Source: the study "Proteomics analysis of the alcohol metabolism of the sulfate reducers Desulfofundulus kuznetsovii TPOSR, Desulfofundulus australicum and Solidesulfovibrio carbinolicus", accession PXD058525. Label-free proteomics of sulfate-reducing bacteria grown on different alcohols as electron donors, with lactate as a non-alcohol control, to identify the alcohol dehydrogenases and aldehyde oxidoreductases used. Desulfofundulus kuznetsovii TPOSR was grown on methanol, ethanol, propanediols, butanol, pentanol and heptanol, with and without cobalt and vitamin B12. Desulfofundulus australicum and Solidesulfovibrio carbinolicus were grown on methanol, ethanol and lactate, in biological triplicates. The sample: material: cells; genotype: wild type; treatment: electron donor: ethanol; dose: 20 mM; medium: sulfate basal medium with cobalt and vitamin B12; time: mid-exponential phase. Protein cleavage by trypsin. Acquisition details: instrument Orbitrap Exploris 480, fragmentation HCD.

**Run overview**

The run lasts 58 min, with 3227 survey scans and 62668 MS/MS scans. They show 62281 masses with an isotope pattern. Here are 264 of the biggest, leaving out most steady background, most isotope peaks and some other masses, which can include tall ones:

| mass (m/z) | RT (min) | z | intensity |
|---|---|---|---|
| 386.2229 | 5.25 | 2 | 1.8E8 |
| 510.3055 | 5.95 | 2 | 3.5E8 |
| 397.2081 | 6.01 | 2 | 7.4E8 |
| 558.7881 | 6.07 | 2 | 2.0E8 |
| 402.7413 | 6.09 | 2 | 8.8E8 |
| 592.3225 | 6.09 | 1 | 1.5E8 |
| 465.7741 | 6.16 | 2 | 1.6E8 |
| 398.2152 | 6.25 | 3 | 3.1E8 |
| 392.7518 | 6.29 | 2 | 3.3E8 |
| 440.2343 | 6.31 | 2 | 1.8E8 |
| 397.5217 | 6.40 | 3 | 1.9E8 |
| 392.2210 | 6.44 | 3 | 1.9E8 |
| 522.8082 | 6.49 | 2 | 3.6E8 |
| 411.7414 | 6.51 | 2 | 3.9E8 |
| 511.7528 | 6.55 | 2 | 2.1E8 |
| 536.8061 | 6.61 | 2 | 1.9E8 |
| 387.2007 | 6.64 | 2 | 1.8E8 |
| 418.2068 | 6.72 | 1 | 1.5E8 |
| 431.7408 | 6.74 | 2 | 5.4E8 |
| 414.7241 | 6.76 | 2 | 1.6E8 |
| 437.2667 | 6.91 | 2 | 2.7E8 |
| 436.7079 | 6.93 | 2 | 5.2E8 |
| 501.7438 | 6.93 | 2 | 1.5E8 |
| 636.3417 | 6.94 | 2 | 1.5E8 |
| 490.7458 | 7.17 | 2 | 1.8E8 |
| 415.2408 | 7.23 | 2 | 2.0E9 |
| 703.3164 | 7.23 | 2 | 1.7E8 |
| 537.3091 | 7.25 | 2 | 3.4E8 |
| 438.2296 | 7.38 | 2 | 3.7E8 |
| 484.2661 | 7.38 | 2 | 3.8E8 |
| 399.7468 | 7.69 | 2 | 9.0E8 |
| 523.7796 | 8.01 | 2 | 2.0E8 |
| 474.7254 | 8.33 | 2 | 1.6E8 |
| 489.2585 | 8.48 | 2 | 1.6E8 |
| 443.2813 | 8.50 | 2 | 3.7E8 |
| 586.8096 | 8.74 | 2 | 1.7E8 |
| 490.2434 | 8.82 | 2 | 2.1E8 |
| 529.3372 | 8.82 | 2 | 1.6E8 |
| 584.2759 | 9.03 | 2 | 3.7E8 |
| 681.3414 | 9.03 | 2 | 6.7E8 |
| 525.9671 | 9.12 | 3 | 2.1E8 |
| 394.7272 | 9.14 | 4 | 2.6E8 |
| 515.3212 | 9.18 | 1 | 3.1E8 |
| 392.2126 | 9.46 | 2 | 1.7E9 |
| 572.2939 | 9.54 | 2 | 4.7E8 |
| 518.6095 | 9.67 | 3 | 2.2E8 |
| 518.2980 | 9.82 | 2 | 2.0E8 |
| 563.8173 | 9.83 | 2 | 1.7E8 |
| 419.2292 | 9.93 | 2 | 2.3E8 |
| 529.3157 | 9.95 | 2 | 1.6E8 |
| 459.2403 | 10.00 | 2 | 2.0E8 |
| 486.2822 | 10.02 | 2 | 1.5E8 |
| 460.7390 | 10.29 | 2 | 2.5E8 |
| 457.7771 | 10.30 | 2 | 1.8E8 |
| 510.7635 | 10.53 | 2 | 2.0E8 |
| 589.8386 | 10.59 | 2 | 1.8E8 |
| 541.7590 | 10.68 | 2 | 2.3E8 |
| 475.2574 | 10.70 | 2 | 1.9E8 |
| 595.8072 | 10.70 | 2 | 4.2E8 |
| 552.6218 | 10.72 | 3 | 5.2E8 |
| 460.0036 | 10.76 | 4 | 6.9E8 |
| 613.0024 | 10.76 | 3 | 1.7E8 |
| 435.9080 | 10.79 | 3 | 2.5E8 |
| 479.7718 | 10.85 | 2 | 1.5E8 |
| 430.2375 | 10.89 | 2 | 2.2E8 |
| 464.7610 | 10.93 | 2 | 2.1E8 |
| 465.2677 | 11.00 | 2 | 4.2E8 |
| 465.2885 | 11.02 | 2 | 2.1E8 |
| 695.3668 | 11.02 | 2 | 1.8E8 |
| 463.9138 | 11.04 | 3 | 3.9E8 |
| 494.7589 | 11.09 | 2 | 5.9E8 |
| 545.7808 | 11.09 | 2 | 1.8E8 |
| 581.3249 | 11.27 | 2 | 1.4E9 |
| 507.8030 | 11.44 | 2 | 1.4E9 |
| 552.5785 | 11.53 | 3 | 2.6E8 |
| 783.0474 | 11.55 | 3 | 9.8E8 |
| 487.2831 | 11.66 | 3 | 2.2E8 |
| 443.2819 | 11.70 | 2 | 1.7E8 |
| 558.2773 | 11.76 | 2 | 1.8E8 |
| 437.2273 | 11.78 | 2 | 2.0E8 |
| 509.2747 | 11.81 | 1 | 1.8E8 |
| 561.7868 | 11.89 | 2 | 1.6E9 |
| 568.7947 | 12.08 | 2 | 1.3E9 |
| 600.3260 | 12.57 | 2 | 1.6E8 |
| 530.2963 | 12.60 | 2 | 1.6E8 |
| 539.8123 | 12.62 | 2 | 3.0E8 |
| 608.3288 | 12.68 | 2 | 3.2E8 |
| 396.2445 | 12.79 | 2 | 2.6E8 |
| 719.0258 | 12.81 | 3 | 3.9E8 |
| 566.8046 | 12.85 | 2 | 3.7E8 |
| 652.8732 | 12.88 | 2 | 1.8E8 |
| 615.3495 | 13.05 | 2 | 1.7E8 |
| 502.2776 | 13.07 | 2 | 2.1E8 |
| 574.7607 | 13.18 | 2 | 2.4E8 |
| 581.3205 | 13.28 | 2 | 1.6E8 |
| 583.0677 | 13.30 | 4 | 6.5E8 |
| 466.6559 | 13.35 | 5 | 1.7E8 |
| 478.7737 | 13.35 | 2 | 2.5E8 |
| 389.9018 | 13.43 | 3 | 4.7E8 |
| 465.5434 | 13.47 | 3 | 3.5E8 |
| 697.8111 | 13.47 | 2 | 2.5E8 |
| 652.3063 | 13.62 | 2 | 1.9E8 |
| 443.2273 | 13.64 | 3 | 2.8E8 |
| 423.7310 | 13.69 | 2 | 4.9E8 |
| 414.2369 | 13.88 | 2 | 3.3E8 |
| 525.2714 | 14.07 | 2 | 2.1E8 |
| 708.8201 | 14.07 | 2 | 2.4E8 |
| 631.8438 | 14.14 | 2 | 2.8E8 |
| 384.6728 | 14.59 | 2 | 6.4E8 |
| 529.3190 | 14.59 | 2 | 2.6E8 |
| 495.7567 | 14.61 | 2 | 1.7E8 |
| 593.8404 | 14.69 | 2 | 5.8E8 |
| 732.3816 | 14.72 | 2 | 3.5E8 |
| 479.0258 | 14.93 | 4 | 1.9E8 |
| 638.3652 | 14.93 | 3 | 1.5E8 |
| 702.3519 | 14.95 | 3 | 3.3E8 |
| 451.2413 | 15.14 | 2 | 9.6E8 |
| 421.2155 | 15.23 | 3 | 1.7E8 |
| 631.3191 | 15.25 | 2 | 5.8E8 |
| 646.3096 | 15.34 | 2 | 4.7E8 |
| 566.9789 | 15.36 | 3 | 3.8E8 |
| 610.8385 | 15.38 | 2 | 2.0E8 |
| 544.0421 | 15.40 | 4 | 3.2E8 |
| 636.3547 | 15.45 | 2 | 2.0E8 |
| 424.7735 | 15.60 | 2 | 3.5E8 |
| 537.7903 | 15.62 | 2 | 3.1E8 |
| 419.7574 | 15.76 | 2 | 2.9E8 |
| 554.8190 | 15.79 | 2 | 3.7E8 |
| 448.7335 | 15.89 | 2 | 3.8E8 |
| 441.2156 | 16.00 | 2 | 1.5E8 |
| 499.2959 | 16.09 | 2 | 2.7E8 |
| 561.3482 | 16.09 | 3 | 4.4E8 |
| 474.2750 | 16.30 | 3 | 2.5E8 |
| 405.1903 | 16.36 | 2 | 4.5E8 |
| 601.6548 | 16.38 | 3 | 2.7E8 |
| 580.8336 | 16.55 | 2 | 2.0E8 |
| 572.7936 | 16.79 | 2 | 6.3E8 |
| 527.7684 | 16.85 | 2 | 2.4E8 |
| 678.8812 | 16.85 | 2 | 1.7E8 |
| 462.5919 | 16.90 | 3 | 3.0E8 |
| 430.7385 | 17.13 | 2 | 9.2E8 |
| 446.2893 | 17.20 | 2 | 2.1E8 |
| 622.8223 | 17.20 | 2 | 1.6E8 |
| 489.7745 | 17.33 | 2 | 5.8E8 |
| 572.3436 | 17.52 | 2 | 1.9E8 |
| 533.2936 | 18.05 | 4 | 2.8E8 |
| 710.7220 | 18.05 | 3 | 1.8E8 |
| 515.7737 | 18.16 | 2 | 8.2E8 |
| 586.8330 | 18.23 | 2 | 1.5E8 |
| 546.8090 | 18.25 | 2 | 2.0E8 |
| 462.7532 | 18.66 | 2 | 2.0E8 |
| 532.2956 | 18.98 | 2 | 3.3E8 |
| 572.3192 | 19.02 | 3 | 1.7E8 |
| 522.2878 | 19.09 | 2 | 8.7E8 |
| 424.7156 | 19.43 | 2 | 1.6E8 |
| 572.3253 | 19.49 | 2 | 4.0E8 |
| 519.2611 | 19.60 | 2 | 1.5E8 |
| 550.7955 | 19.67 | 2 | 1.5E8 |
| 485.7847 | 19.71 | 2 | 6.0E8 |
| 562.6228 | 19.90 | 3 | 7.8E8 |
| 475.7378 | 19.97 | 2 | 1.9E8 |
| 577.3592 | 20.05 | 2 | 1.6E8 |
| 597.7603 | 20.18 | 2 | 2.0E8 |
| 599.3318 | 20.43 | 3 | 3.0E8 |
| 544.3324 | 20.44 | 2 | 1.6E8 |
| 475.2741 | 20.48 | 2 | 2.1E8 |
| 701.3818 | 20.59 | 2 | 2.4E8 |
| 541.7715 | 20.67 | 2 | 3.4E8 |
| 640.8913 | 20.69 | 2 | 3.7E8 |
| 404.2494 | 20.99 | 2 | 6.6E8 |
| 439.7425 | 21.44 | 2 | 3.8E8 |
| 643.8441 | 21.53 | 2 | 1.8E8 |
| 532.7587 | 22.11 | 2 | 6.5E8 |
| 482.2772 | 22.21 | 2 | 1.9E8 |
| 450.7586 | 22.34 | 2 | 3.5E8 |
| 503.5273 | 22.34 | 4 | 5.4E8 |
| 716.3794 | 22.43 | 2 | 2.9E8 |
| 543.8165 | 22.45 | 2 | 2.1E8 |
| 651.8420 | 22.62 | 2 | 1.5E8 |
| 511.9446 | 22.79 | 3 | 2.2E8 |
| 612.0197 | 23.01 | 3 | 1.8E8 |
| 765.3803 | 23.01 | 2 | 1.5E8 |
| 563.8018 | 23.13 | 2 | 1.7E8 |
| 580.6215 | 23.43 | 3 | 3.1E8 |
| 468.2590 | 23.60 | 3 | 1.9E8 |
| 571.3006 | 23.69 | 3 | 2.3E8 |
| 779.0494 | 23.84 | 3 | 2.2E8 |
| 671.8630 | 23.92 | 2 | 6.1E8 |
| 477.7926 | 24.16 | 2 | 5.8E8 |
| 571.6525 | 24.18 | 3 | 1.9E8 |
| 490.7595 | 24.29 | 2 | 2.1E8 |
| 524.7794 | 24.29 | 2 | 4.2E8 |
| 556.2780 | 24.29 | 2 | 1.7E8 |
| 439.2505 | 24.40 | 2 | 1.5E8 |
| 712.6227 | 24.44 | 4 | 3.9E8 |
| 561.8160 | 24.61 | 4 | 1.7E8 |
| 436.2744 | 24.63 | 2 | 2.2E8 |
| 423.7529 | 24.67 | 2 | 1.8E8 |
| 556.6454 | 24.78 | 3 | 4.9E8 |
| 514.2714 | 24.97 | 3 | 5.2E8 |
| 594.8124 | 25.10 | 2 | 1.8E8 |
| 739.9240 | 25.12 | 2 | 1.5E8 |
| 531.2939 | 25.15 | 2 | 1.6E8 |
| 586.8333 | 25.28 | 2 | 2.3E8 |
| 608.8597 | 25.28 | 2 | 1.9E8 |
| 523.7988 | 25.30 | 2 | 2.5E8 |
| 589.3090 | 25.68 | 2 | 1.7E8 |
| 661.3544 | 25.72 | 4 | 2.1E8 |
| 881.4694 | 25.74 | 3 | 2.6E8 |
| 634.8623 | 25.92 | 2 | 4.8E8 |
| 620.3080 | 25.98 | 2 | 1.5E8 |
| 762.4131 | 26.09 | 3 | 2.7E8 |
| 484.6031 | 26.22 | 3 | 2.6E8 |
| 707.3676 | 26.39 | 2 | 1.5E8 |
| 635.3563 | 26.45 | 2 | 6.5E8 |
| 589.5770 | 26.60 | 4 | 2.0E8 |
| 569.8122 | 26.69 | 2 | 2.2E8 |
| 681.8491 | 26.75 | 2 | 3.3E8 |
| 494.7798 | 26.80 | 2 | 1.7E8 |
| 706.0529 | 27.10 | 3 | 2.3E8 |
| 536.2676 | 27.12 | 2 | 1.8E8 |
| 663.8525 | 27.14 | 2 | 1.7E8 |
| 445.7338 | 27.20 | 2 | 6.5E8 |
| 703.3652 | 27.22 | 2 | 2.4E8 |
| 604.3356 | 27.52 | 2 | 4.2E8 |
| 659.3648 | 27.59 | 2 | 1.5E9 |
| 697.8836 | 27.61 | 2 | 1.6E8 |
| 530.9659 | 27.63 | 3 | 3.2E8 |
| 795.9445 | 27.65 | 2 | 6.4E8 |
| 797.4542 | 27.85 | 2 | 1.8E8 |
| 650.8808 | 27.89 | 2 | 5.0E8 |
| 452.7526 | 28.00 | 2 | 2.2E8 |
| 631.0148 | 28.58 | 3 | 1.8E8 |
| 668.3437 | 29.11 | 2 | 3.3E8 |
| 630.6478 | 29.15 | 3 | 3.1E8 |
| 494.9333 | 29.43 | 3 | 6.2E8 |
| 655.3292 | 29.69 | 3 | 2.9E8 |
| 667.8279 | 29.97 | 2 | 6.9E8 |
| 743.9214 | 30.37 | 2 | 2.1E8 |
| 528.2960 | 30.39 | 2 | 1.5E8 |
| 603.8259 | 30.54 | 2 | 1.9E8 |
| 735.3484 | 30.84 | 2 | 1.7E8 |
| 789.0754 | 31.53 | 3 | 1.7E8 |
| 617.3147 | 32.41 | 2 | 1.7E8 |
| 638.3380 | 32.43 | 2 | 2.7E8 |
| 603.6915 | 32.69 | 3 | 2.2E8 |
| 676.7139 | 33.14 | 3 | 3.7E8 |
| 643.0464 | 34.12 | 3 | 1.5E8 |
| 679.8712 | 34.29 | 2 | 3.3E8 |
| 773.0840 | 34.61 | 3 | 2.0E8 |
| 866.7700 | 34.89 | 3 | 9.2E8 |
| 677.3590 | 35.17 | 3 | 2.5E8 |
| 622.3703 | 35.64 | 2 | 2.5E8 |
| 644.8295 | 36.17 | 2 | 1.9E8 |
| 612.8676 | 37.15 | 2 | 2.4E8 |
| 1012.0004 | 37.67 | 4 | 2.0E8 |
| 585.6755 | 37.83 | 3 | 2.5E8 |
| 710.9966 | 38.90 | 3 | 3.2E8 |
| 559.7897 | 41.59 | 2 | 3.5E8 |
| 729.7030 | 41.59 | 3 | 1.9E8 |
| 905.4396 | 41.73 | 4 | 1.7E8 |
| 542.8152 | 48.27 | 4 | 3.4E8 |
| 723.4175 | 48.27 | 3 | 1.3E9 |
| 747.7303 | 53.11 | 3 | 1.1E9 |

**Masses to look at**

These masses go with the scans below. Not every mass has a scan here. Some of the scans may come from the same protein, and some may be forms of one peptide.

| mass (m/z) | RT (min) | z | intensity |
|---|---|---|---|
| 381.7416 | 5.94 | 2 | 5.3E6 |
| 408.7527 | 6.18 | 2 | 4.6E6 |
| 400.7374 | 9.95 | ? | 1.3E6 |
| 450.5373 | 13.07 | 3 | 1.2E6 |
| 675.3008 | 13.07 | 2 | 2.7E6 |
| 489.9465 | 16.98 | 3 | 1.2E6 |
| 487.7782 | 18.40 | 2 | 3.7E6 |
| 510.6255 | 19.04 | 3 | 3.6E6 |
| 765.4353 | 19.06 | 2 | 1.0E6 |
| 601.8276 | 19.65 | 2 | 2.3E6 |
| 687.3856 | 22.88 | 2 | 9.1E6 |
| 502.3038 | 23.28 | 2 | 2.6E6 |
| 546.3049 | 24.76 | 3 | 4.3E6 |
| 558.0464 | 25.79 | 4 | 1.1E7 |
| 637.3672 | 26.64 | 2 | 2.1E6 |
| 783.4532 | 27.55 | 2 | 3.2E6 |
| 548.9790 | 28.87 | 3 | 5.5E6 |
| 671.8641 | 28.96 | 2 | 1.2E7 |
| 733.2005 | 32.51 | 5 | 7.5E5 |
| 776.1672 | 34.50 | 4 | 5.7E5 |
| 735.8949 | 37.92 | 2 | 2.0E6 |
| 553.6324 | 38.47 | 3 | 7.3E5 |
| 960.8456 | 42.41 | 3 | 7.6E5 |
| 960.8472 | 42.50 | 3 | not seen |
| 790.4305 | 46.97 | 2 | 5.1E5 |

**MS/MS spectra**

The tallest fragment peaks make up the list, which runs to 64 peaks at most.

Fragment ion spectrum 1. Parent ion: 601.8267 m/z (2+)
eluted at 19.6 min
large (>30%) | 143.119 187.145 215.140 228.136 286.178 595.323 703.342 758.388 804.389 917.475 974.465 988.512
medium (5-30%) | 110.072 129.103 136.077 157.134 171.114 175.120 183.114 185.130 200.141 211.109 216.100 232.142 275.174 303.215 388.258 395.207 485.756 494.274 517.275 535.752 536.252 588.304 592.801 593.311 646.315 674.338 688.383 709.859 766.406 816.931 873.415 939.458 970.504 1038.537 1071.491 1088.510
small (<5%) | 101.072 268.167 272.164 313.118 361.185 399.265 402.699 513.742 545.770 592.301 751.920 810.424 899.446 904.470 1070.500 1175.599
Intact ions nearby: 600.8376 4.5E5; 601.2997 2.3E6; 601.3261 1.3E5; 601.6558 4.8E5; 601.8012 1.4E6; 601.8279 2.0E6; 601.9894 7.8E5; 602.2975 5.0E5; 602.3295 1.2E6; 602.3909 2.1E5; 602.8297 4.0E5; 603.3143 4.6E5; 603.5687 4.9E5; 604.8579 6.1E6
Matched peaks: 175.120 is y1, 232.142 is y2, 361.185 is y3, 517.275 is y5, 646.315 is y6, 703.342 is y7, 804.389 is y8, 402.699 is y8 2+, 917.475 is y9, 988.512 is y10, 215.140 is b2, 286.178 is b3, 399.265 is b4, 970.504 is y10-H2O, 485.756 is y10-H2O 2+, 268.167 is b3-H2O, 187.145 is a2, 593.311 is prec-NH3 2+, 157.134 is internal LA-CO, 185.130 is internal LA, 272.164 is internal LTG
Match: TLALTGEGVEGR (prob. 99%)
Protein: Curli production assembly/transport component CsgG (C3Y92_04135, A0A4P6HH83, Solidesulfovibrio carbinolicus)
Probably co-isolated: INTDYTVYGR, charge 2, m/z 601.30; its peaks: 228.136 is b2, 395.207 is y3, 494.274 is y4, 595.323 is y5, 758.388 is y6, 873.415 is y7, 974.465 is y8, 1088.510 is y9

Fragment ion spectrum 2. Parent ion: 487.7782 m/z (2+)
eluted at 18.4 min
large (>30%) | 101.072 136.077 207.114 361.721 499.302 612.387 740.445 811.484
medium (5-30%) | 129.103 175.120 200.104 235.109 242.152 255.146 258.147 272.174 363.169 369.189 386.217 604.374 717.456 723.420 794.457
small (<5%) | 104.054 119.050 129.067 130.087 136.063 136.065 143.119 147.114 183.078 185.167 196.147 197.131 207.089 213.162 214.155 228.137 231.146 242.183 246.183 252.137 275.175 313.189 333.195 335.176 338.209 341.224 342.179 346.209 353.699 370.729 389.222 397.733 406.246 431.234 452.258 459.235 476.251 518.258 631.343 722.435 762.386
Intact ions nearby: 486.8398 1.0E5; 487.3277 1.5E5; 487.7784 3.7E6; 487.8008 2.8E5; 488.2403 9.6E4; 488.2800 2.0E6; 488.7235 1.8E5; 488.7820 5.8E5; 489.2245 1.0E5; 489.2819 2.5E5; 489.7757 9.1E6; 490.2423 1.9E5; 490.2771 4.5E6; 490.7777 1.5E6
Matched peaks: 175.120 is y1, 272.174 is y2, 386.217 is y3, 499.302 is y4, 612.387 is y5, 740.445 is y6, 370.729 is y6 2+, 811.484 is y7, 406.246 is y7 2+, 235.109 is b2, 363.169 is b3, 476.251 is b4, 255.146 is y2-NH3, 369.189 is y3-NH3, 723.420 is y6-NH3, 794.457 is y7-NH3, 397.733 is y7-NH3 2+, 207.114 is a2, 335.176 is a3, 200.104 is internal AQ, 214.155 is internal QL-CO, 228.137 is internal LN, 242.152 is internal QL, 313.189 is internal AQL, 101.072 is imm. Q, 136.077 is imm. Y
Match: YAQLLNPR (prob. 99%)
Protein: Homocysteine biosynthesis enzyme sulfur-incorporation domain-containing protein (C3Y92_19940, A0A4P6HRB6, Solidesulfovibrio carbinolicus)

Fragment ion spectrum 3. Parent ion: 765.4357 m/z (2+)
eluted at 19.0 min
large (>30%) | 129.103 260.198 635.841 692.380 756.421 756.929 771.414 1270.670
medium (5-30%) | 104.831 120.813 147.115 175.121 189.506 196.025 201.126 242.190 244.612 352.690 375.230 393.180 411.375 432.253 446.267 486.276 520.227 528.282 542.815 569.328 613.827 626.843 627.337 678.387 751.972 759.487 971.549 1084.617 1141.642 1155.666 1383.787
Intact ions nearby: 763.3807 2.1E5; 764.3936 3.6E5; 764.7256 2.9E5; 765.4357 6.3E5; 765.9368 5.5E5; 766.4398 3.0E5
Matched peaks: 147.115 is y1, 260.198 is y2, 375.230 is y3, 446.267 is y4, 528.282 is b4, 771.414 is b6, 486.276 is b8 2+, 1084.617 is b9, 542.815 is b9 2+, 1155.666 is b10, 1270.670 is b11, 635.841 is b11 2+, 1383.787 is b12, 692.380 is b12 2+, 129.103 is y1-H2O, 242.190 is y2-H2O, 678.387 is y12-H2O 2+, 569.328 is b10-H2O 2+, 626.843 is b11-H2O 2+, 627.337 is b11-NH3 2+, 756.421 is prec-H2O 2+, 756.929 is prec-NH3 2+, 201.126 is internal VT
Match: RELEKDVTLADLK (prob. 99%)
Protein: Homocysteine biosynthesis enzyme sulfur-incorporation domain-containing protein (C3Y92_19940, A0A4P6HRB6, Solidesulfovibrio carbinolicus)

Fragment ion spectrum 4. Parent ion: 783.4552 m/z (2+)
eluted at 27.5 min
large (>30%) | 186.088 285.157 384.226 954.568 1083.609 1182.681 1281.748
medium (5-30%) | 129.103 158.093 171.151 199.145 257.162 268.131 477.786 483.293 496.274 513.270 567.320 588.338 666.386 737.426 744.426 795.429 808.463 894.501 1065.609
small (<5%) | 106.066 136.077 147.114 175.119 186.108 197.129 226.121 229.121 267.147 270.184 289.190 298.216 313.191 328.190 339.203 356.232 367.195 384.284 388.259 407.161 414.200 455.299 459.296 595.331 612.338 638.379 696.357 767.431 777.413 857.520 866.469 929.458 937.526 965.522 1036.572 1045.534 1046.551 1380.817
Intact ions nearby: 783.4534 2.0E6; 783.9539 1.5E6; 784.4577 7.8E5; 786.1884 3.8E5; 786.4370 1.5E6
Matched peaks: 147.114 is y1, 289.190 is y3, 388.259 is y4, 459.296 is y5, 588.338 is y6, 744.426 is y8, 857.520 is y9, 954.568 is y10, 477.786 is y10 2+, 1083.609 is y11, 1182.681 is y12, 1281.748 is y13, 1380.817 is y14, 186.088 is b2, 285.157 is b3, 384.226 is b4, 483.293 is b5, 612.338 is b6, 129.103 is y1-H2O, 1065.609 is y11-H2O, 267.147 is b3-H2O, 268.131 is b3-NH3, 367.195 is b4-NH3, 158.093 is a2, 257.162 is a3, 356.232 is a4, 455.299 is a5, 171.151 is internal VV-CO, 199.145 is internal VV, 229.121 is internal VE, 270.184 is internal AVV, 298.216 is internal VVV, 313.191 is internal AVAA, 328.190 is internal VVE, 567.320 is internal PLGVEA
Match: NAVVVEPLGVEAVAAK (prob. 99%)
Protein: Curli production assembly/transport component CsgG (C3Y92_04135, A0A4P6HH83, Solidesulfovibrio carbinolicus)

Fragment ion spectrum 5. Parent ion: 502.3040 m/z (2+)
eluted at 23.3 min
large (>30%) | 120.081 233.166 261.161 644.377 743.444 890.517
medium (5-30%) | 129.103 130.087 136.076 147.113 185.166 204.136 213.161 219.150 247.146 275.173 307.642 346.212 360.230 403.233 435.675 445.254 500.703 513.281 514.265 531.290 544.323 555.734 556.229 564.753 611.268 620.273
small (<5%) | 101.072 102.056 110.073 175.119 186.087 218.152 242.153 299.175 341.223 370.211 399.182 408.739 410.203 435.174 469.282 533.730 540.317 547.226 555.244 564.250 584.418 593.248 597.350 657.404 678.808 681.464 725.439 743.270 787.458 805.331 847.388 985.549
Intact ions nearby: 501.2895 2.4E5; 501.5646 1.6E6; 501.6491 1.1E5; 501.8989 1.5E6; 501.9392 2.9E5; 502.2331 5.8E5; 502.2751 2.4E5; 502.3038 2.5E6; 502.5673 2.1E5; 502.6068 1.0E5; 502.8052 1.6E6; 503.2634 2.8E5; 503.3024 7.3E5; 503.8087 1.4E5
Matched peaks: 147.113 is y1, 204.136 is y2, 275.173 is y3, 346.212 is y4, 403.233 is y5, 531.290 is y6, 644.377 is y7, 743.444 is y8, 890.517 is y9, 261.161 is b2, 360.230 is b3, 129.103 is y1-H2O, 130.087 is y1-NH3, 514.265 is y6-NH3, 233.166 is a2, 185.166 is internal VL-CO, 186.087 is internal QG, 213.161 is internal VL, 219.150 is internal FV-CO, 242.153 is internal LQ, 247.146 is internal FV, 299.175 is internal LQG, 341.223 is internal VLQ, 370.211 is internal LQGA, 101.072 is imm. Q, 120.081 is imm. F
Match: IFVLQGAAGK (prob. 99%)
Protein: Curli production assembly/transport component CsgG (C3Y92_04135, A0A4P6HH83, Solidesulfovibrio carbinolicus)
Probably co-isolated: GDFAKAQELVAQAR, charge 3, m/z 501.94; its peaks: 175.119 is y1, 445.254 is y4, 544.323 is y5, 657.404 is y6, 985.549 is y9

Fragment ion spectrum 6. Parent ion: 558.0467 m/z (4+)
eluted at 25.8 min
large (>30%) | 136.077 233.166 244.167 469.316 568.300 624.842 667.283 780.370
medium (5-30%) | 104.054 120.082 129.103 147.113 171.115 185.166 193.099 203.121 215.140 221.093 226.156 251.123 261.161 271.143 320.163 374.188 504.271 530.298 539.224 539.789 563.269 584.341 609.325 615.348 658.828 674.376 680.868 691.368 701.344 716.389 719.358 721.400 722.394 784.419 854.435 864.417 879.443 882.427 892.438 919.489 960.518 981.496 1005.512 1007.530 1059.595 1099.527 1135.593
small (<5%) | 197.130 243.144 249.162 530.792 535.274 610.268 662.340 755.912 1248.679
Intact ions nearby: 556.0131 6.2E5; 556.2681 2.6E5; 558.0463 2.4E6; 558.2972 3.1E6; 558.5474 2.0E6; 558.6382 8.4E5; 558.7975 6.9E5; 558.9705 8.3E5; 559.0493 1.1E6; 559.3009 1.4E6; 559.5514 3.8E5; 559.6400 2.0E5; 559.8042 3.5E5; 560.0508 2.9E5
Matched peaks: 147.113 is y1, 244.167 is y2, 469.316 is y4, 584.341 is y5, 721.400 is y6, 1007.530 is y9, 504.271 is y9 2+, 539.789 is y10 2+, 1135.593 is y11, 568.300 is y11 2+, 1248.679 is y12, 624.842 is y12 2+, 674.376 is y13 2+, 755.912 is y14 2+, 784.419 is y15 2+, 919.489 is y19 2+, 261.161 is b2, 563.269 is b6, 662.340 is b7, 719.358 is b8, 882.427 is b9, 981.496 is b10, 129.103 is y1-H2O, 226.156 is y2-H2O, 374.188 is b3-H2O, 701.344 is b8-H2O, 864.417 is b9-H2O, 233.166 is a2, 535.274 is a6, 691.368 is a8, 171.115 is internal IG, 193.099 is internal GY-CO, 221.093 is internal GY, 271.143 is internal GGGV, 320.163 is internal VGY, 104.054 is imm. M, 120.082 is imm. F, 136.077 is imm. Y
Match: IFMGGGVGYVIGAGTQHDPKPK (prob. 99%)
Protein: Homocysteine biosynthesis enzyme sulfur-incorporation domain-containing protein (C3Y92_19940, A0A4P6HRB6, Solidesulfovibrio carbinolicus)

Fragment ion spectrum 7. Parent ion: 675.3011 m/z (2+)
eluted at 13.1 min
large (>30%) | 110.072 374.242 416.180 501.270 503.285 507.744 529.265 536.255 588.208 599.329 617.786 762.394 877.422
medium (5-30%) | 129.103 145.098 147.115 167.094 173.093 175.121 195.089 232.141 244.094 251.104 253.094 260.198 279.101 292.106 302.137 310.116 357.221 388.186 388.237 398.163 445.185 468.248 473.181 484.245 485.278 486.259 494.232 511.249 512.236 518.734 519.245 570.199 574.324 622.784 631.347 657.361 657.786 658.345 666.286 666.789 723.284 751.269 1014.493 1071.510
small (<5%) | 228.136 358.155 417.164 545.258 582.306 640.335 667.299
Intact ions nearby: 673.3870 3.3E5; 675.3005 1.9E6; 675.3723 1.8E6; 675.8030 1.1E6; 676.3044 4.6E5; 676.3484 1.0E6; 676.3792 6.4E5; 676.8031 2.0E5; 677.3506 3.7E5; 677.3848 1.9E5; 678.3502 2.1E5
Matched peaks: 175.121 is y1, 232.141 is y2, 388.237 is y4, 599.329 is y6, 762.394 is y7, 877.422 is y8, 1014.493 is y9, 507.744 is y9 2+, 1071.510 is y10, 536.255 is y10 2+, 617.786 is y11 2+, 279.101 is b2, 473.181 is b4, 588.208 is b5, 751.269 is b6, 582.306 is y6-NH3, 570.199 is b5-H2O, 251.104 is a2, 445.185 is a4, 666.789 is prec-NH3 2+, 167.094 is internal GH-CO, 195.089 is internal GH, 253.094 is internal HD, 310.116 is internal GHD, 358.155 is internal YGH, 110.072 is imm. H
Match: DYGHDYPNGVGR (prob. 99%)
Protein: Homocysteine biosynthesis enzyme sulfur-incorporation domain-containing protein (C3Y92_19940, A0A4P6HRB6, Solidesulfovibrio carbinolicus)

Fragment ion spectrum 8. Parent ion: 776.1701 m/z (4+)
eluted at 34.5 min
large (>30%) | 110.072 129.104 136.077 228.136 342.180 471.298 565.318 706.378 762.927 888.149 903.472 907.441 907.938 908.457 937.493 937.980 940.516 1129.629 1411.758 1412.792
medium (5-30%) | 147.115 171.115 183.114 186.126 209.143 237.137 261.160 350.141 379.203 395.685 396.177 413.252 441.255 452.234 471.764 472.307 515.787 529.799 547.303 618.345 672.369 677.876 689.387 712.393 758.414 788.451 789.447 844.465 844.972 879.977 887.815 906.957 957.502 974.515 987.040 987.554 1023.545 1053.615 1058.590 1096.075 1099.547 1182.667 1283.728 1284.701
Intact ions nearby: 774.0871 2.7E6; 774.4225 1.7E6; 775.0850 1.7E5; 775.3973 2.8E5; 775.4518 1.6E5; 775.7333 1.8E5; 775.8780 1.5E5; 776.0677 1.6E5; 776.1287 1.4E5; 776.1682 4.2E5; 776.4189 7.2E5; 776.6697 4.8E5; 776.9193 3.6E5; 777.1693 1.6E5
Matched peaks: 147.115 is y1, 261.160 is y2, 471.298 is y4, 940.516 is y8, 1053.615 is y9, 1182.667 is y10, 677.876 is y12 2+, 1411.758 is y13, 706.378 is y13 2+, 762.927 is y14 2+, 844.465 is y15 2+, 879.977 is y16 2+, 937.493 is y17 2+, 987.040 is y18 2+, 887.815 is y26 3+, 228.136 is b2, 342.180 is b3, 441.255 is b4, 987.554 is b10, 1058.590 is b11, 529.799 is b11 2+, 1129.629 is b12, 565.318 is b12 2+, 672.369 is b14 2+, 129.104 is y1-H2O, 171.115 is internal GL, 350.141 is internal DAY, 547.303 is internal PAHAGL, 110.072 is imm. H, 136.077 is imm. Y, 844.972 is y15 2+ iso1, 888.149 is y26 3+ iso1
Match: LNNVPAHAGLAAVDAYIGATELPKEDPLNK (prob. 99%)
Protein: Homocysteine biosynthesis enzyme sulfur-incorporation domain-containing protein (C3Y92_19940, A0A4P6HRB6, Solidesulfovibrio carbinolicus)

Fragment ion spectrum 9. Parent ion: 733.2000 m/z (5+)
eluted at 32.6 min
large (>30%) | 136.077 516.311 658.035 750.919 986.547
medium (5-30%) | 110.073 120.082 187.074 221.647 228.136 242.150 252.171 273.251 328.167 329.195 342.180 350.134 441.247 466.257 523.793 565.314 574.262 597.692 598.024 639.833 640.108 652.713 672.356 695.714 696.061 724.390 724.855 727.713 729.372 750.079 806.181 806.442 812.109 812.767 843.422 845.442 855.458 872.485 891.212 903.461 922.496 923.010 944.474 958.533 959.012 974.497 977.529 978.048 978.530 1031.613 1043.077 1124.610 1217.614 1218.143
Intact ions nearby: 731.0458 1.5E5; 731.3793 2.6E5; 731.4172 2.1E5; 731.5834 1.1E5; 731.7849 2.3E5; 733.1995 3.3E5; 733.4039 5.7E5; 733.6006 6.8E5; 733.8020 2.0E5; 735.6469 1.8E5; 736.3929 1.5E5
Relative to scan 8, this peptide measures about 560.31 Da heavier. Recurring here: that scan's b2, b3, b4, b12 2+ and b14 2+. Shifted by that mass, divided by the ion's charge: that scan's y4 to 1031.613 (y9 here), y13 2+ to 986.547 (y18 2+ here), y14 2+ to 1043.077 (y19 2+ here), y15 2+ to 1124.610 (y20 2+ here).
Matched peaks: 329.195 is y3, 466.257 is y4, 1031.613 is y9, 516.311 is y9 2+, 750.919 is y13 2+, 922.496 is y16 2+, 986.547 is y18 2+, 658.035 is y18 3+, 1043.077 is y19 2+, 695.714 is y19 3+, 1124.610 is y20 2+, 750.079 is y20 3+, 812.109 is y22 3+, 228.136 is b2, 342.180 is b3, 441.247 is b4, 565.314 is b12 2+, 672.356 is b14 2+, 977.529 is y18-H2O 2+, 729.372 is b7-NH3, 187.074 is internal DA, 242.150 is internal AGL, 350.134 is internal DAY, 110.073 is imm. H, 136.077 is imm. Y
Match: LNNVPAHAGLAAVDAYIGATELPKEDPLNKIHPGR (prob. 90%)
Protein: Homocysteine biosynthesis enzyme sulfur-incorporation domain-containing protein (C3Y92_19940, A0A4P6HRB6, Solidesulfovibrio carbinolicus)

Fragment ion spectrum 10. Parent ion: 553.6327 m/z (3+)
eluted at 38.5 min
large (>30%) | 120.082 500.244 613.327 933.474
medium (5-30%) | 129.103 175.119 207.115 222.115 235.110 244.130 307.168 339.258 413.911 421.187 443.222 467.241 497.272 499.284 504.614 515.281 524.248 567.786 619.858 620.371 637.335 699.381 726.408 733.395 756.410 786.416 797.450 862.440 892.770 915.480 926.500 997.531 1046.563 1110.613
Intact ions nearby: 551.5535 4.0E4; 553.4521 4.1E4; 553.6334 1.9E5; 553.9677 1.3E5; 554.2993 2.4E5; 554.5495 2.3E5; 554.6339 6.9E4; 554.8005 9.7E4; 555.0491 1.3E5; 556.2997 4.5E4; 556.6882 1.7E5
Matched peaks: 175.119 is y1, 443.222 is y3, 222.115 is y3 2+, 500.244 is y4, 613.327 is y5, 307.168 is y5 2+, 726.408 is y6, 797.450 is y7, 926.500 is y8, 997.531 is y9, 1110.613 is y10, 619.858 is y11 2+, 756.410 is y14 2+, 235.110 is b2, 733.395 is b7, 862.440 is b8, 933.474 is b9, 467.241 is b9 2+, 1046.563 is b10, 207.115 is a2, 244.130 is internal DK, 120.082 is imm. F
Match: FSADKLAEAILGHMR (prob. 99%)
Protein: Curli production assembly/transport component CsgG (C3Y92_04135, A0A4P6HH83, Solidesulfovibrio carbinolicus)

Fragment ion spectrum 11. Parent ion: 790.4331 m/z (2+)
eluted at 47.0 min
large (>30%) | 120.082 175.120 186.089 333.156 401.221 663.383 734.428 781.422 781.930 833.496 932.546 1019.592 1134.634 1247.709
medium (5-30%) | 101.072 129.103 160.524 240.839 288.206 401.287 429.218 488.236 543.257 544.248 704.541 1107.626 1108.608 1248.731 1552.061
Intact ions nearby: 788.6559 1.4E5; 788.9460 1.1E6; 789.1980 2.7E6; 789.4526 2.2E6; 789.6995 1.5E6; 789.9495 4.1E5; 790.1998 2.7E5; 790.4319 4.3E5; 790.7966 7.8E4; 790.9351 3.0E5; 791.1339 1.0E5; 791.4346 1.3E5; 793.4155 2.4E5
Matched peaks: 175.120 is y1, 288.206 is y2, 401.287 is y3, 663.383 is y5, 734.428 is y6, 833.496 is y7, 932.546 is y8, 1019.592 is y9, 1134.634 is y10, 1247.709 is y11, 186.089 is b2, 333.156 is b3, 429.218 is b4-NH3, 543.257 is b5-H2O, 544.248 is b5-NH3, 101.072 is a1, 781.422 is prec-H2O 2+, 781.930 is prec-NH3 2+, 120.082 is imm. F
Match: QGFIDSVVAFDILR (prob. 99%)
Protein: Curli production assembly/transport component CsgG (C3Y92_04135, A0A4P6HH83, Solidesulfovibrio carbinolicus)

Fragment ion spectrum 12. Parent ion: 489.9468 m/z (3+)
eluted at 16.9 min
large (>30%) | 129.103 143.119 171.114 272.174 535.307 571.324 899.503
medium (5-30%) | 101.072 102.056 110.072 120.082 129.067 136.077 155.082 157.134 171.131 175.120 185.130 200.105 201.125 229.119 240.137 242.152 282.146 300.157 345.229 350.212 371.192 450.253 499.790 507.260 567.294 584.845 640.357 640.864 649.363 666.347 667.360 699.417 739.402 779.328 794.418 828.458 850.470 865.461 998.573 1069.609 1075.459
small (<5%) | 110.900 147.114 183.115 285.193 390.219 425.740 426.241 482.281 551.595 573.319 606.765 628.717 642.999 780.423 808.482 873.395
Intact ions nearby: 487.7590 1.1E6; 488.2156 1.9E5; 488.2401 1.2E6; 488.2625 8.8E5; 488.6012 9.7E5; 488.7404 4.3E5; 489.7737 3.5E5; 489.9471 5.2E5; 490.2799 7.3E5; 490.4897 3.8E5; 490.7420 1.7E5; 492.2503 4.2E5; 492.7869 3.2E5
Matched peaks: 175.120 is y1, 345.229 is y3, 571.324 is y5, 699.417 is y6, 350.212 is y6 2+, 828.458 is y7, 899.503 is y8, 450.253 is y8 2+, 998.573 is y9, 499.790 is y9 2+, 1069.609 is y10, 535.307 is y10 2+, 584.845 is y11 2+, 649.363 is y12 2+, 171.114 is b2, 300.157 is b3, 640.357 is y12-H2O 2+, 282.146 is b3-H2O, 143.119 is a2, 201.125 is internal VE-CO, 229.119 is internal VE, 371.192 is internal AVAE, 102.056 is imm. E, 640.864 is y12-H2O 2+ iso1
Match: AVEVAVAEKPELGR (prob. 99%)
Protein: Curli production assembly/transport component CsgG (C3Y92_04135, A0A4P6HH83, Solidesulfovibrio carbinolicus)
Probably co-isolated: IAGAVGFSTR, charge 2, m/z 489.77; its peaks: 185.130 is b2, 242.152 is b3, 567.294 is y5, 794.418 is y8, 865.461 is y9

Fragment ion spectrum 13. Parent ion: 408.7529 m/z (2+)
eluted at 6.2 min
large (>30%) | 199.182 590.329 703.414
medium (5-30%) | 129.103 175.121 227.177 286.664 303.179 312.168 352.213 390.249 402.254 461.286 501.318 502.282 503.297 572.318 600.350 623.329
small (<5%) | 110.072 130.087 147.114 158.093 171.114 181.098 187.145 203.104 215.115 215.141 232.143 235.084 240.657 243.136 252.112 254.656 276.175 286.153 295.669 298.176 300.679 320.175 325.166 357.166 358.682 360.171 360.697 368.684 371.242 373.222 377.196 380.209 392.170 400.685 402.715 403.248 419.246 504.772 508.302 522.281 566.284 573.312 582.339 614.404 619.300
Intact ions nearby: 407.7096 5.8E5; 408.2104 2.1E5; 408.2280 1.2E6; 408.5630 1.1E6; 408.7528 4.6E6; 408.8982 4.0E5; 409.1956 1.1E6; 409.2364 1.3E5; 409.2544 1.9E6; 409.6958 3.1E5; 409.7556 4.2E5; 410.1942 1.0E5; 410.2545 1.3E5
Matched peaks: 175.121 is y1, 390.249 is y3, 461.286 is y4, 590.329 is y5, 295.669 is y5 2+, 703.414 is y6, 352.213 is y6 2+, 227.177 is b2, 158.093 is y1-NH3, 373.222 is y3-NH3, 572.318 is y5-H2O, 286.664 is y5-H2O 2+, 199.182 is a2, 243.136 is internal LE
Match: LLEASKR (prob. 90%)
Protein: Curli production assembly/transport component CsgG (C3Y92_04135, A0A4P6HH83, Solidesulfovibrio carbinolicus)
Probably co-isolated: TLRHDPTVAGR, charge 3, m/z 408.23; its peaks: 215.141 is b2, 232.143 is y2, 303.179 is y3, 371.242 is b3, 503.297 is y5, 508.302 is b4, 600.350 is y6, 623.329 is b5

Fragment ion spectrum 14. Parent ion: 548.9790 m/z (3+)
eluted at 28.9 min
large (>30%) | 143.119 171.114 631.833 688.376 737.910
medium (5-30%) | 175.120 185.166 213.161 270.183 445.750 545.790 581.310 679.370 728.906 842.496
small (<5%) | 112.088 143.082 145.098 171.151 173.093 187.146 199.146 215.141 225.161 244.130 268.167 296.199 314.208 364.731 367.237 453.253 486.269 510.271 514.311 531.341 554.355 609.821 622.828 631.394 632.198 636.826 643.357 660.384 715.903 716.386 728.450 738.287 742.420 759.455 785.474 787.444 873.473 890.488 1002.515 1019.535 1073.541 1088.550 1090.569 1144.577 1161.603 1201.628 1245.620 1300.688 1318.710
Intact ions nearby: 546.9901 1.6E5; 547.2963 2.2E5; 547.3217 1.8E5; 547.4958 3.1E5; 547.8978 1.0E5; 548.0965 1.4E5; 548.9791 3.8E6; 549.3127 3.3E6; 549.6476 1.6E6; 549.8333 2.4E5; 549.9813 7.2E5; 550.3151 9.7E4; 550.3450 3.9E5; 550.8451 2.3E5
Matched peaks: 175.120 is y1, 531.341 is y4, 660.384 is y5, 759.455 is y6, 890.488 is y7, 445.750 is y7 2+, 1019.535 is y8, 510.271 is y8 2+, 1090.569 is y9, 545.790 is y9 2+, 1161.603 is y10, 581.310 is y10 2+, 631.833 is y11 2+, 688.376 is y12 2+, 737.910 is y13 2+, 787.444 is y14 2+, 171.114 is b2, 270.183 is b3, 514.311 is y4-NH3, 643.357 is y5-NH3, 742.420 is y6-NH3, 873.473 is y7-NH3, 1002.515 is y8-NH3, 1073.541 is y9-NH3, 1144.577 is y10-NH3, 622.828 is y11-H2O 2+, 679.370 is y12-H2O 2+, 728.906 is y13-H2O 2+, 143.119 is a2, 143.082 is internal AA, 145.098 is internal TA-CO, 171.151 is internal VV-CO, 173.093 is internal TA, 185.166 is internal VL-CO, 187.146 is internal LT-CO, 199.146 is internal VV, 213.161 is internal VL, 215.141 is internal LT, 244.130 is internal TAA, 296.199 is internal VLT-H2O, 314.208 is internal VLT, 486.269 is internal ETVR, 112.088 is imm. R-NH3
Match: AVVLTAAEMVETVRR (prob. 99%)
Protein: Homocysteine biosynthesis enzyme sulfur-incorporation domain-containing protein (C3Y92_19940, A0A4P6HRB6, Solidesulfovibrio carbinolicus)

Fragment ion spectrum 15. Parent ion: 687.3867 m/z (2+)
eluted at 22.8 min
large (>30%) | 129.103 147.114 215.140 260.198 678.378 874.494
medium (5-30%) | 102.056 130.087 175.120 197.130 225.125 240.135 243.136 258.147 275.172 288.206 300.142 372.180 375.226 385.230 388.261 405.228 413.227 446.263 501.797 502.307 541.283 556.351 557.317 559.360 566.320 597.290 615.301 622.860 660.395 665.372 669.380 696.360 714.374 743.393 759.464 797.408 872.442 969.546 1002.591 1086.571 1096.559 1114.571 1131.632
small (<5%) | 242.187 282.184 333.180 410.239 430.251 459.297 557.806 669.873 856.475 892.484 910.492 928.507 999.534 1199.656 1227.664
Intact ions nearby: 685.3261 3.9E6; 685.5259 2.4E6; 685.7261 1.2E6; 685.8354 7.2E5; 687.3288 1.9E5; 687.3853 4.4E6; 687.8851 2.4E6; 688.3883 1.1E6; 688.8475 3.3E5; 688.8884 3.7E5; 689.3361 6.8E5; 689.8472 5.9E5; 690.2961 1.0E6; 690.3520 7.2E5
Relative to scan 3, the neutral mass is about 156.10 Da lighter. Shared peaks include scan 3's y1, y2, y3 and y4. Moved by the same mass: scan 3's b4 to 372.180 (b3 here), b6 to 615.301 (b5 here), b9 to 928.507 (b8 here), b11 to 1114.571 (b10 here), b12 to 1227.664 (b11 here).
Matched peaks: 147.114 is y1, 260.198 is y2, 375.226 is y3, 446.263 is y4, 660.395 is y6, 759.464 is y7, 874.494 is y8, 1002.591 is y9, 501.797 is y9 2+, 1131.632 is y10, 566.320 is y10 2+, 622.860 is y11 2+, 243.136 is b2, 372.180 is b3, 615.301 is b5, 714.374 is b6, 928.507 is b8, 999.534 is b9, 1114.571 is b10, 1227.664 is b11, 129.103 is y1-H2O, 130.087 is y1-NH3, 242.187 is y2-H2O, 856.475 is y8-H2O, 557.317 is y10-H2O 2+, 557.806 is y10-NH3 2+, 225.125 is b2-H2O, 597.290 is b5-H2O, 696.360 is b6-H2O, 797.408 is b7-H2O, 910.492 is b8-H2O, 1096.559 is b10-H2O, 102.056 is a1, 215.140 is a2, 1086.571 is a10, 1199.656 is a11, 678.378 is prec-H2O 2+, 240.135 is internal EK-H2O, 258.147 is internal EK
Match: ELEKDVTLADLK (prob. 99%)
Protein: Homocysteine biosynthesis enzyme sulfur-incorporation domain-containing protein (C3Y92_19940, A0A4P6HRB6, Solidesulfovibrio carbinolicus)

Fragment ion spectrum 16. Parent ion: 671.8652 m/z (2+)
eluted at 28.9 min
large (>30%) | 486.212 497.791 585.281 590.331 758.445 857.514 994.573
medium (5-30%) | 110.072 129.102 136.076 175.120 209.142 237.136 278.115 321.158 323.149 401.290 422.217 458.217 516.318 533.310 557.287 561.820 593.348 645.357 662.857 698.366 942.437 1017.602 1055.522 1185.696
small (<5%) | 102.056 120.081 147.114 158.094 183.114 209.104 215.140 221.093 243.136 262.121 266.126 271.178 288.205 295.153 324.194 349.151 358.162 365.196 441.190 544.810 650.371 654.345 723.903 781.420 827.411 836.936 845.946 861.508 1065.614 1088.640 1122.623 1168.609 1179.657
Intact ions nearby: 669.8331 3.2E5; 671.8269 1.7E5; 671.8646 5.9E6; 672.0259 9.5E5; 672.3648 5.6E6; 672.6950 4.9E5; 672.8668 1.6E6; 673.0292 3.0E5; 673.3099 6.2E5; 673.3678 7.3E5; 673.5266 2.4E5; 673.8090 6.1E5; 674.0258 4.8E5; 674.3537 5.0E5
Matched peaks: 175.120 is y1, 288.205 is y2, 401.290 is y3, 516.318 is y4, 645.357 is y5, 758.445 is y6, 857.514 is y7, 994.573 is y8, 497.791 is y8 2+, 1065.614 is y9, 533.310 is y9 2+, 1122.623 is y10, 561.820 is y10 2+, 1179.657 is y11, 590.331 is y11 2+, 221.093 is b2, 278.115 is b3, 349.151 is b4, 486.212 is b5, 585.281 is b6, 698.366 is b7, 827.411 is b8, 942.437 is b9, 1055.522 is b10, 1168.609 is b11, 158.094 is y1-NH3, 271.178 is y2-NH3, 321.158 is a4, 458.217 is a5, 557.287 is a6, 662.857 is prec-H2O 2+, 209.104 is internal AH, 209.142 is internal HV-CO, 215.140 is internal IE-CO, 237.136 is internal HV, 243.136 is internal IE, 266.126 is internal GAH, 323.149 is internal GGAH, 358.162 is internal IED, 365.196 is internal GAHV, 102.056 is imm. E, 110.072 is imm. H, 136.076 is imm. Y
Match: YGGAHVIEDLLR (prob. 99%)
Protein: Homocysteine biosynthesis enzyme sulfur-incorporation domain-containing protein (C3Y92_19940, A0A4P6HRB6, Solidesulfovibrio carbinolicus)

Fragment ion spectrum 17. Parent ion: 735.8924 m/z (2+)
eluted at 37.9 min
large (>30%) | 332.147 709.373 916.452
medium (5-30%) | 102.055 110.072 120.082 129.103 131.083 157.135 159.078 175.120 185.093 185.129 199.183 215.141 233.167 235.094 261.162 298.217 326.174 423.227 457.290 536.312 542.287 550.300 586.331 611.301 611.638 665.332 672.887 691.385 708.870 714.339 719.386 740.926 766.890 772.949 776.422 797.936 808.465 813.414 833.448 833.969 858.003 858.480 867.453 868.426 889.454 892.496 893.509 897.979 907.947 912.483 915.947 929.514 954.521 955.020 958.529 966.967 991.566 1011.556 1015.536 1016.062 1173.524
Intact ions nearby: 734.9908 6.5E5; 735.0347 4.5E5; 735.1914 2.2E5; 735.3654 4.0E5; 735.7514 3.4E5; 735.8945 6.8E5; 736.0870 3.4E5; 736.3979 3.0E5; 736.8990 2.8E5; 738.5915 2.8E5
Matched peaks: 235.094 is y2, 332.147 is y3, 542.287 is y5, 867.453 is y8, 261.162 is b2, 929.514 is b8, 457.290 is b4-H2O, 586.331 is b5-H2O, 233.167 is a2, 326.174 is internal EPV, 423.227 is internal PVEP, 536.312 is internal PVEPI, 102.055 is imm. E, 120.082 is imm. F
Match: FLLTEPVEPIPSE (prob. 90%)
Protein: Homocysteine biosynthesis enzyme sulfur-incorporation domain-containing protein (C3Y92_19940, A0A4P6HRB6, Solidesulfovibrio carbinolicus)
Probably co-isolated: LALLEADVNFKVVKDFVER, charge 3, m/z 735.75; its peaks: 175.120 is y1, 185.129 is b2, 298.217 is b3, 550.300 is y4, 665.332 is y5, 892.496 is y7, 991.566 is y8

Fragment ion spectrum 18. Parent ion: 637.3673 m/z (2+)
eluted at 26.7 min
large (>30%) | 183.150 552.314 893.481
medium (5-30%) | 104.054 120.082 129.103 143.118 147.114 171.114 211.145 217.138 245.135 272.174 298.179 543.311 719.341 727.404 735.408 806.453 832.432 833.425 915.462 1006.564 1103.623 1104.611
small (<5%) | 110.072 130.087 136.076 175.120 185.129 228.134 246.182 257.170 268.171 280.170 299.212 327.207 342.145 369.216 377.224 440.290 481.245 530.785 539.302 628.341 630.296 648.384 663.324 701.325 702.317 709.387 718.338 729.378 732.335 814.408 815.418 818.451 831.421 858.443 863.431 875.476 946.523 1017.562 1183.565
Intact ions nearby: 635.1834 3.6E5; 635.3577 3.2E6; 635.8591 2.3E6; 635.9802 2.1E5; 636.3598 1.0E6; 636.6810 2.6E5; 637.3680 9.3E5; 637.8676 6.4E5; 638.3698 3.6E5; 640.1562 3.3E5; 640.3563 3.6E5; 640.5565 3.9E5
Matched peaks: 147.114 is y1, 246.182 is y2, 377.224 is y3, 648.384 is y6, 735.408 is y7, 806.453 is y8, 893.481 is y9, 1006.564 is y10, 1103.623 is y11, 552.314 is y11 2+, 171.114 is b2, 268.171 is b3, 129.103 is y1-H2O, 130.087 is y1-NH3, 875.476 is y9-H2O, 543.311 is y11-H2O 2+, 143.118 is a2, 183.150 is internal IP-CO, 211.145 is internal IP, 217.138 is internal LM-CO, 245.135 is internal LM, 280.170 is internal PIS-H2O, 298.179 is internal PIS, 369.216 is internal PISA, 104.054 is imm. M
Match: GIPISASGTLMVK (prob. 99%)
Protein: Homocysteine biosynthesis enzyme sulfur-incorporation domain-containing protein (C3Y92_19940, A0A4P6HRB6, Solidesulfovibrio carbinolicus)

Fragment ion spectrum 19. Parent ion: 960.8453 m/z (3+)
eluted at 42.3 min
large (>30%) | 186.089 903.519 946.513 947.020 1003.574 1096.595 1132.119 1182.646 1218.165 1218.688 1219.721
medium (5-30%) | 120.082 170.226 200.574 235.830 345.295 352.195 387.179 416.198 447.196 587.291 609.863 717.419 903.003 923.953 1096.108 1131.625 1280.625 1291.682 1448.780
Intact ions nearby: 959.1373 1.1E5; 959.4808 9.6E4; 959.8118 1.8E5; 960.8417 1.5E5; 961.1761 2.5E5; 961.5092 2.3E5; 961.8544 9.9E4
Matched peaks: 717.419 is y7, 609.863 is y11 2+, 903.003 is y16 2+, 946.513 is y17 2+, 1096.108 is y20 2+, 1131.625 is y21 2+, 186.089 is b2, 447.196 is b4, 120.082 is imm. F, 947.020 is y17 2+ iso1, 1132.119 is y21 2+ iso1
Match: NANFATAGELSPLFNDPYLKTIGLGTR (prob. 90%)
Protein: Homocysteine biosynthesis enzyme sulfur-incorporation domain-containing protein (C3Y92_19940, A0A4P6HRB6, Solidesulfovibrio carbinolicus)

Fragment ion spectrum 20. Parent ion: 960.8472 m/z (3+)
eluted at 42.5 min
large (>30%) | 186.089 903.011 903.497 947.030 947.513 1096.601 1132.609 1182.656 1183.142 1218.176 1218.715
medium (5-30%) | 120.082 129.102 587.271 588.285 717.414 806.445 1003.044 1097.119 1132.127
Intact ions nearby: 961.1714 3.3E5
The same precursor as scan 19 and at about the same time. Shared peaks include that scan's b2, y7 and y16 2+.
Matched peaks: 717.414 is y7, 1218.715 is y11, 903.011 is y16 2+, 1003.044 is y18 2+, 186.089 is b2, 120.082 is imm. F
Match: NANFATAGELSPLFNDPYLKTIGLGTR (prob. 60%)
Protein: Homocysteine biosynthesis enzyme sulfur-incorporation domain-containing protein (C3Y92_19940, A0A4P6HRB6, Solidesulfovibrio carbinolicus), if the peptide is right

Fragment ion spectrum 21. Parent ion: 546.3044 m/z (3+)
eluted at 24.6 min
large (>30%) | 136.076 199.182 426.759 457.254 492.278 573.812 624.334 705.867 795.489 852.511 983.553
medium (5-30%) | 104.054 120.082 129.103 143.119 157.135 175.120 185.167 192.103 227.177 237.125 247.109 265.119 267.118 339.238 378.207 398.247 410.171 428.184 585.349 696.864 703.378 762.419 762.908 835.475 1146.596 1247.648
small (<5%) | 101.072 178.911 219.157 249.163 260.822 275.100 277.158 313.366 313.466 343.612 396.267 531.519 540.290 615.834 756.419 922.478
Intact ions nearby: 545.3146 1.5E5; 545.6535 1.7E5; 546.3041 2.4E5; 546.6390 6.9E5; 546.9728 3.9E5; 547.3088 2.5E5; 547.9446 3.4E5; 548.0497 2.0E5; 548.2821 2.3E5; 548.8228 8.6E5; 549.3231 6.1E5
Matched peaks: 175.120 is y1, 457.254 is y4, 585.349 is y5, 795.489 is y7, 398.247 is y7 2+, 852.511 is y8, 426.759 is y8 2+, 983.553 is y9, 492.278 is y9 2+, 573.812 is y10 2+, 1247.648 is y11, 624.334 is y11 2+, 705.867 is y12 2+, 762.419 is y13 2+, 227.177 is b2, 835.475 is y8-NH3, 696.864 is y12-H2O 2+, 199.182 is a2, 237.125 is internal YT-CO, 247.109 is internal YT-H2O, 249.163 is internal IY-CO, 265.119 is internal YT, 277.158 is internal IY, 339.238 is internal PLK, 378.207 is internal IYT, 410.171 is internal YTY-H2O, 428.184 is internal YTY, 104.054 is imm. M, 136.076 is imm. Y
Match: IIYTYMGPLKPNAR (prob. 99%)
Protein: Homocysteine biosynthesis enzyme sulfur-incorporation domain-containing protein (C3Y92_19940, A0A4P6HRB6, Solidesulfovibrio carbinolicus)

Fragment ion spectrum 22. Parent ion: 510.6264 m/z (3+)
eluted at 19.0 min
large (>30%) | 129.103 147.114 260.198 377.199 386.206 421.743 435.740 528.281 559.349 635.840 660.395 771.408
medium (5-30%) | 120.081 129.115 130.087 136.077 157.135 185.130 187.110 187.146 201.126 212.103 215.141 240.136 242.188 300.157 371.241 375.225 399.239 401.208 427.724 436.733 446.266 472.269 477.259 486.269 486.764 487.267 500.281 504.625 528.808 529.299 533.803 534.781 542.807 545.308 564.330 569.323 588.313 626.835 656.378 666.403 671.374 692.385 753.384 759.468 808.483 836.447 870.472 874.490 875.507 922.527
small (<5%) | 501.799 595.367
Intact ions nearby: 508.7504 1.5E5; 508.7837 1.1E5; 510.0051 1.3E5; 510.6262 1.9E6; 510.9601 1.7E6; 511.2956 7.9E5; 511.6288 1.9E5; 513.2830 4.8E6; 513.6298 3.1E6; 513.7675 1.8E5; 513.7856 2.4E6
The same neutral mass as scan 3, at another charge and at about the same time. Recurring here: scan 3's b8 2+, b9 2+, b11 2+, b12 2+, y1, y2, y3 and y4.
Matched peaks: 147.114 is y1, 260.198 is y2, 375.225 is y3, 446.266 is y4, 559.349 is y5, 660.395 is y6, 759.468 is y7, 874.490 is y8, 501.799 is y9 2+, 399.239 is b3, 528.281 is b4, 656.378 is b5, 771.408 is b6, 386.206 is b6 2+, 870.472 is b7, 435.740 is b7 2+, 486.269 is b8 2+, 542.807 is b9 2+, 635.840 is b11 2+, 692.385 is b12 2+, 129.103 is y1-H2O, 130.087 is y1-NH3, 242.188 is y2-H2O, 753.384 is b6-H2O, 377.199 is b6-H2O 2+, 477.259 is b8-H2O 2+, 533.803 is b9-H2O 2+, 569.323 is b10-H2O 2+, 626.835 is b11-H2O 2+, 129.115 is a1, 371.241 is a3, 504.625 is prec-H2O 3+, 157.135 is internal LA-CO, 185.130 is internal LA, 187.146 is internal TL-CO, 201.126 is internal VT, 215.141 is internal TL, 300.157 is internal LAD, 401.208 is internal TLAD
Match: RELEKDVTLADLK (prob. 99%)
Protein: Homocysteine biosynthesis enzyme sulfur-incorporation domain-containing protein (C3Y92_19940, A0A4P6HRB6, Solidesulfovibrio carbinolicus)

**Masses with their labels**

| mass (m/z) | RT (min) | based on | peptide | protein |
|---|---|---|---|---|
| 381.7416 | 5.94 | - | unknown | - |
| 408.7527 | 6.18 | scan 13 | LLEASKR | Curli production assembly/transport component CsgG (A0A4P6HH83) |
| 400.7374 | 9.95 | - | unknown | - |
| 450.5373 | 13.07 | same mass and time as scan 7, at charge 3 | DYGHDYPNGVGR | Homocysteine biosynthesis enzyme sulfur-incorporation domain-containing protein (A0A4P6HRB6) |
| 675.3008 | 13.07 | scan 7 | DYGHDYPNGVGR | Homocysteine biosynthesis enzyme sulfur-incorporation domain-containing protein (A0A4P6HRB6) |
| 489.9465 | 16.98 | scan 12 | AVEVAVAEKPELGR | Curli production assembly/transport component CsgG (A0A4P6HH83) |
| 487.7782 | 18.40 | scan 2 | YAQLLNPR | Homocysteine biosynthesis enzyme sulfur-incorporation domain-containing protein (A0A4P6HRB6) |
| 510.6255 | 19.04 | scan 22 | RELEKDVTLADLK | Homocysteine biosynthesis enzyme sulfur-incorporation domain-containing protein (A0A4P6HRB6) |
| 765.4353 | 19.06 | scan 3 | RELEKDVTLADLK | Homocysteine biosynthesis enzyme sulfur-incorporation domain-containing protein (A0A4P6HRB6) |
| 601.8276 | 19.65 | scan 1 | TLALTGEGVEGR | Curli production assembly/transport component CsgG (A0A4P6HH83) |
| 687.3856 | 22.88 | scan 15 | ELEKDVTLADLK | Homocysteine biosynthesis enzyme sulfur-incorporation domain-containing protein (A0A4P6HRB6) |
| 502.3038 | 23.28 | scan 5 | IFVLQGAAGK | Curli production assembly/transport component CsgG (A0A4P6HH83) |
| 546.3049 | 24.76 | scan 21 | IIYTYMGPLKPNAR | Homocysteine biosynthesis enzyme sulfur-incorporation domain-containing protein (A0A4P6HRB6) |
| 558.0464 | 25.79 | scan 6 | IFMGGGVGYVIGAGTQHDPKPK | Homocysteine biosynthesis enzyme sulfur-incorporation domain-containing protein (A0A4P6HRB6) |
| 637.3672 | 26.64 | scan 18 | GIPISASGTLMVK | Homocysteine biosynthesis enzyme sulfur-incorporation domain-containing protein (A0A4P6HRB6) |
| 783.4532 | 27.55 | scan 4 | NAVVVEPLGVEAVAAK | Curli production assembly/transport component CsgG (A0A4P6HH83) |
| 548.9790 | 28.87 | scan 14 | AVVLTAAEMVETVRR | Homocysteine biosynthesis enzyme sulfur-incorporation domain-containing protein (A0A4P6HRB6) |
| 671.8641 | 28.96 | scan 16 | YGGAHVIEDLLR | Homocysteine biosynthesis enzyme sulfur-incorporation domain-containing protein (A0A4P6HRB6) |
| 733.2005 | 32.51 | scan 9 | LNNVPAHAGLAAVDAYIGATELPKEDPLNKIHPGR | Homocysteine biosynthesis enzyme sulfur-incorporation domain-containing protein (A0A4P6HRB6) |
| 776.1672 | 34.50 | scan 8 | LNNVPAHAGLAAVDAYIGATELPKEDPLNK | Homocysteine biosynthesis enzyme sulfur-incorporation domain-containing protein (A0A4P6HRB6) |
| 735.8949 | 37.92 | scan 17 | FLLTEPVEPIPSE | Homocysteine biosynthesis enzyme sulfur-incorporation domain-containing protein (A0A4P6HRB6) |
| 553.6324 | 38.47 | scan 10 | FSADKLAEAILGHMR | Curli production assembly/transport component CsgG (A0A4P6HH83) |
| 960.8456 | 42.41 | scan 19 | NANFATAGELSPLFNDPYLKTIGLGTR | Homocysteine biosynthesis enzyme sulfur-incorporation domain-containing protein (A0A4P6HRB6) |
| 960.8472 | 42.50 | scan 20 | NANFATAGELSPLFNDPYLKTIGLGTR (uncertain) | Homocysteine biosynthesis enzyme sulfur-incorporation domain-containing protein (A0A4P6HRB6), if the peptide is right |
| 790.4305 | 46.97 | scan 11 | QGFIDSVVAFDILR | Curli production assembly/transport component CsgG (A0A4P6HH83) |

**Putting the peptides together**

- Scans 1, 4, 5, 10, 11, 12 and 13: 7 peptides of Curli production assembly/transport component CsgG (C3Y92_04135, A0A4P6HH83, Solidesulfovibrio carbinolicus). These scans cover residues 318-338, 343-356 and 377-429 of its 512 residues.
- Scans 2, 3, 6, 7, 8, 9, 14, 15, 16, 17, 18, 19, 21 and 22: 13 peptides of Homocysteine biosynthesis enzyme sulfur-incorporation domain-containing protein (C3Y92_19940, A0A4P6HRB6, Solidesulfovibrio carbinolicus). These scans cover residues 21-35, 79-113, 116-127, 146-166, 182-244, 249-261, 316-327 and 376-388 of its 388 residues. Scan 20 may belong here too.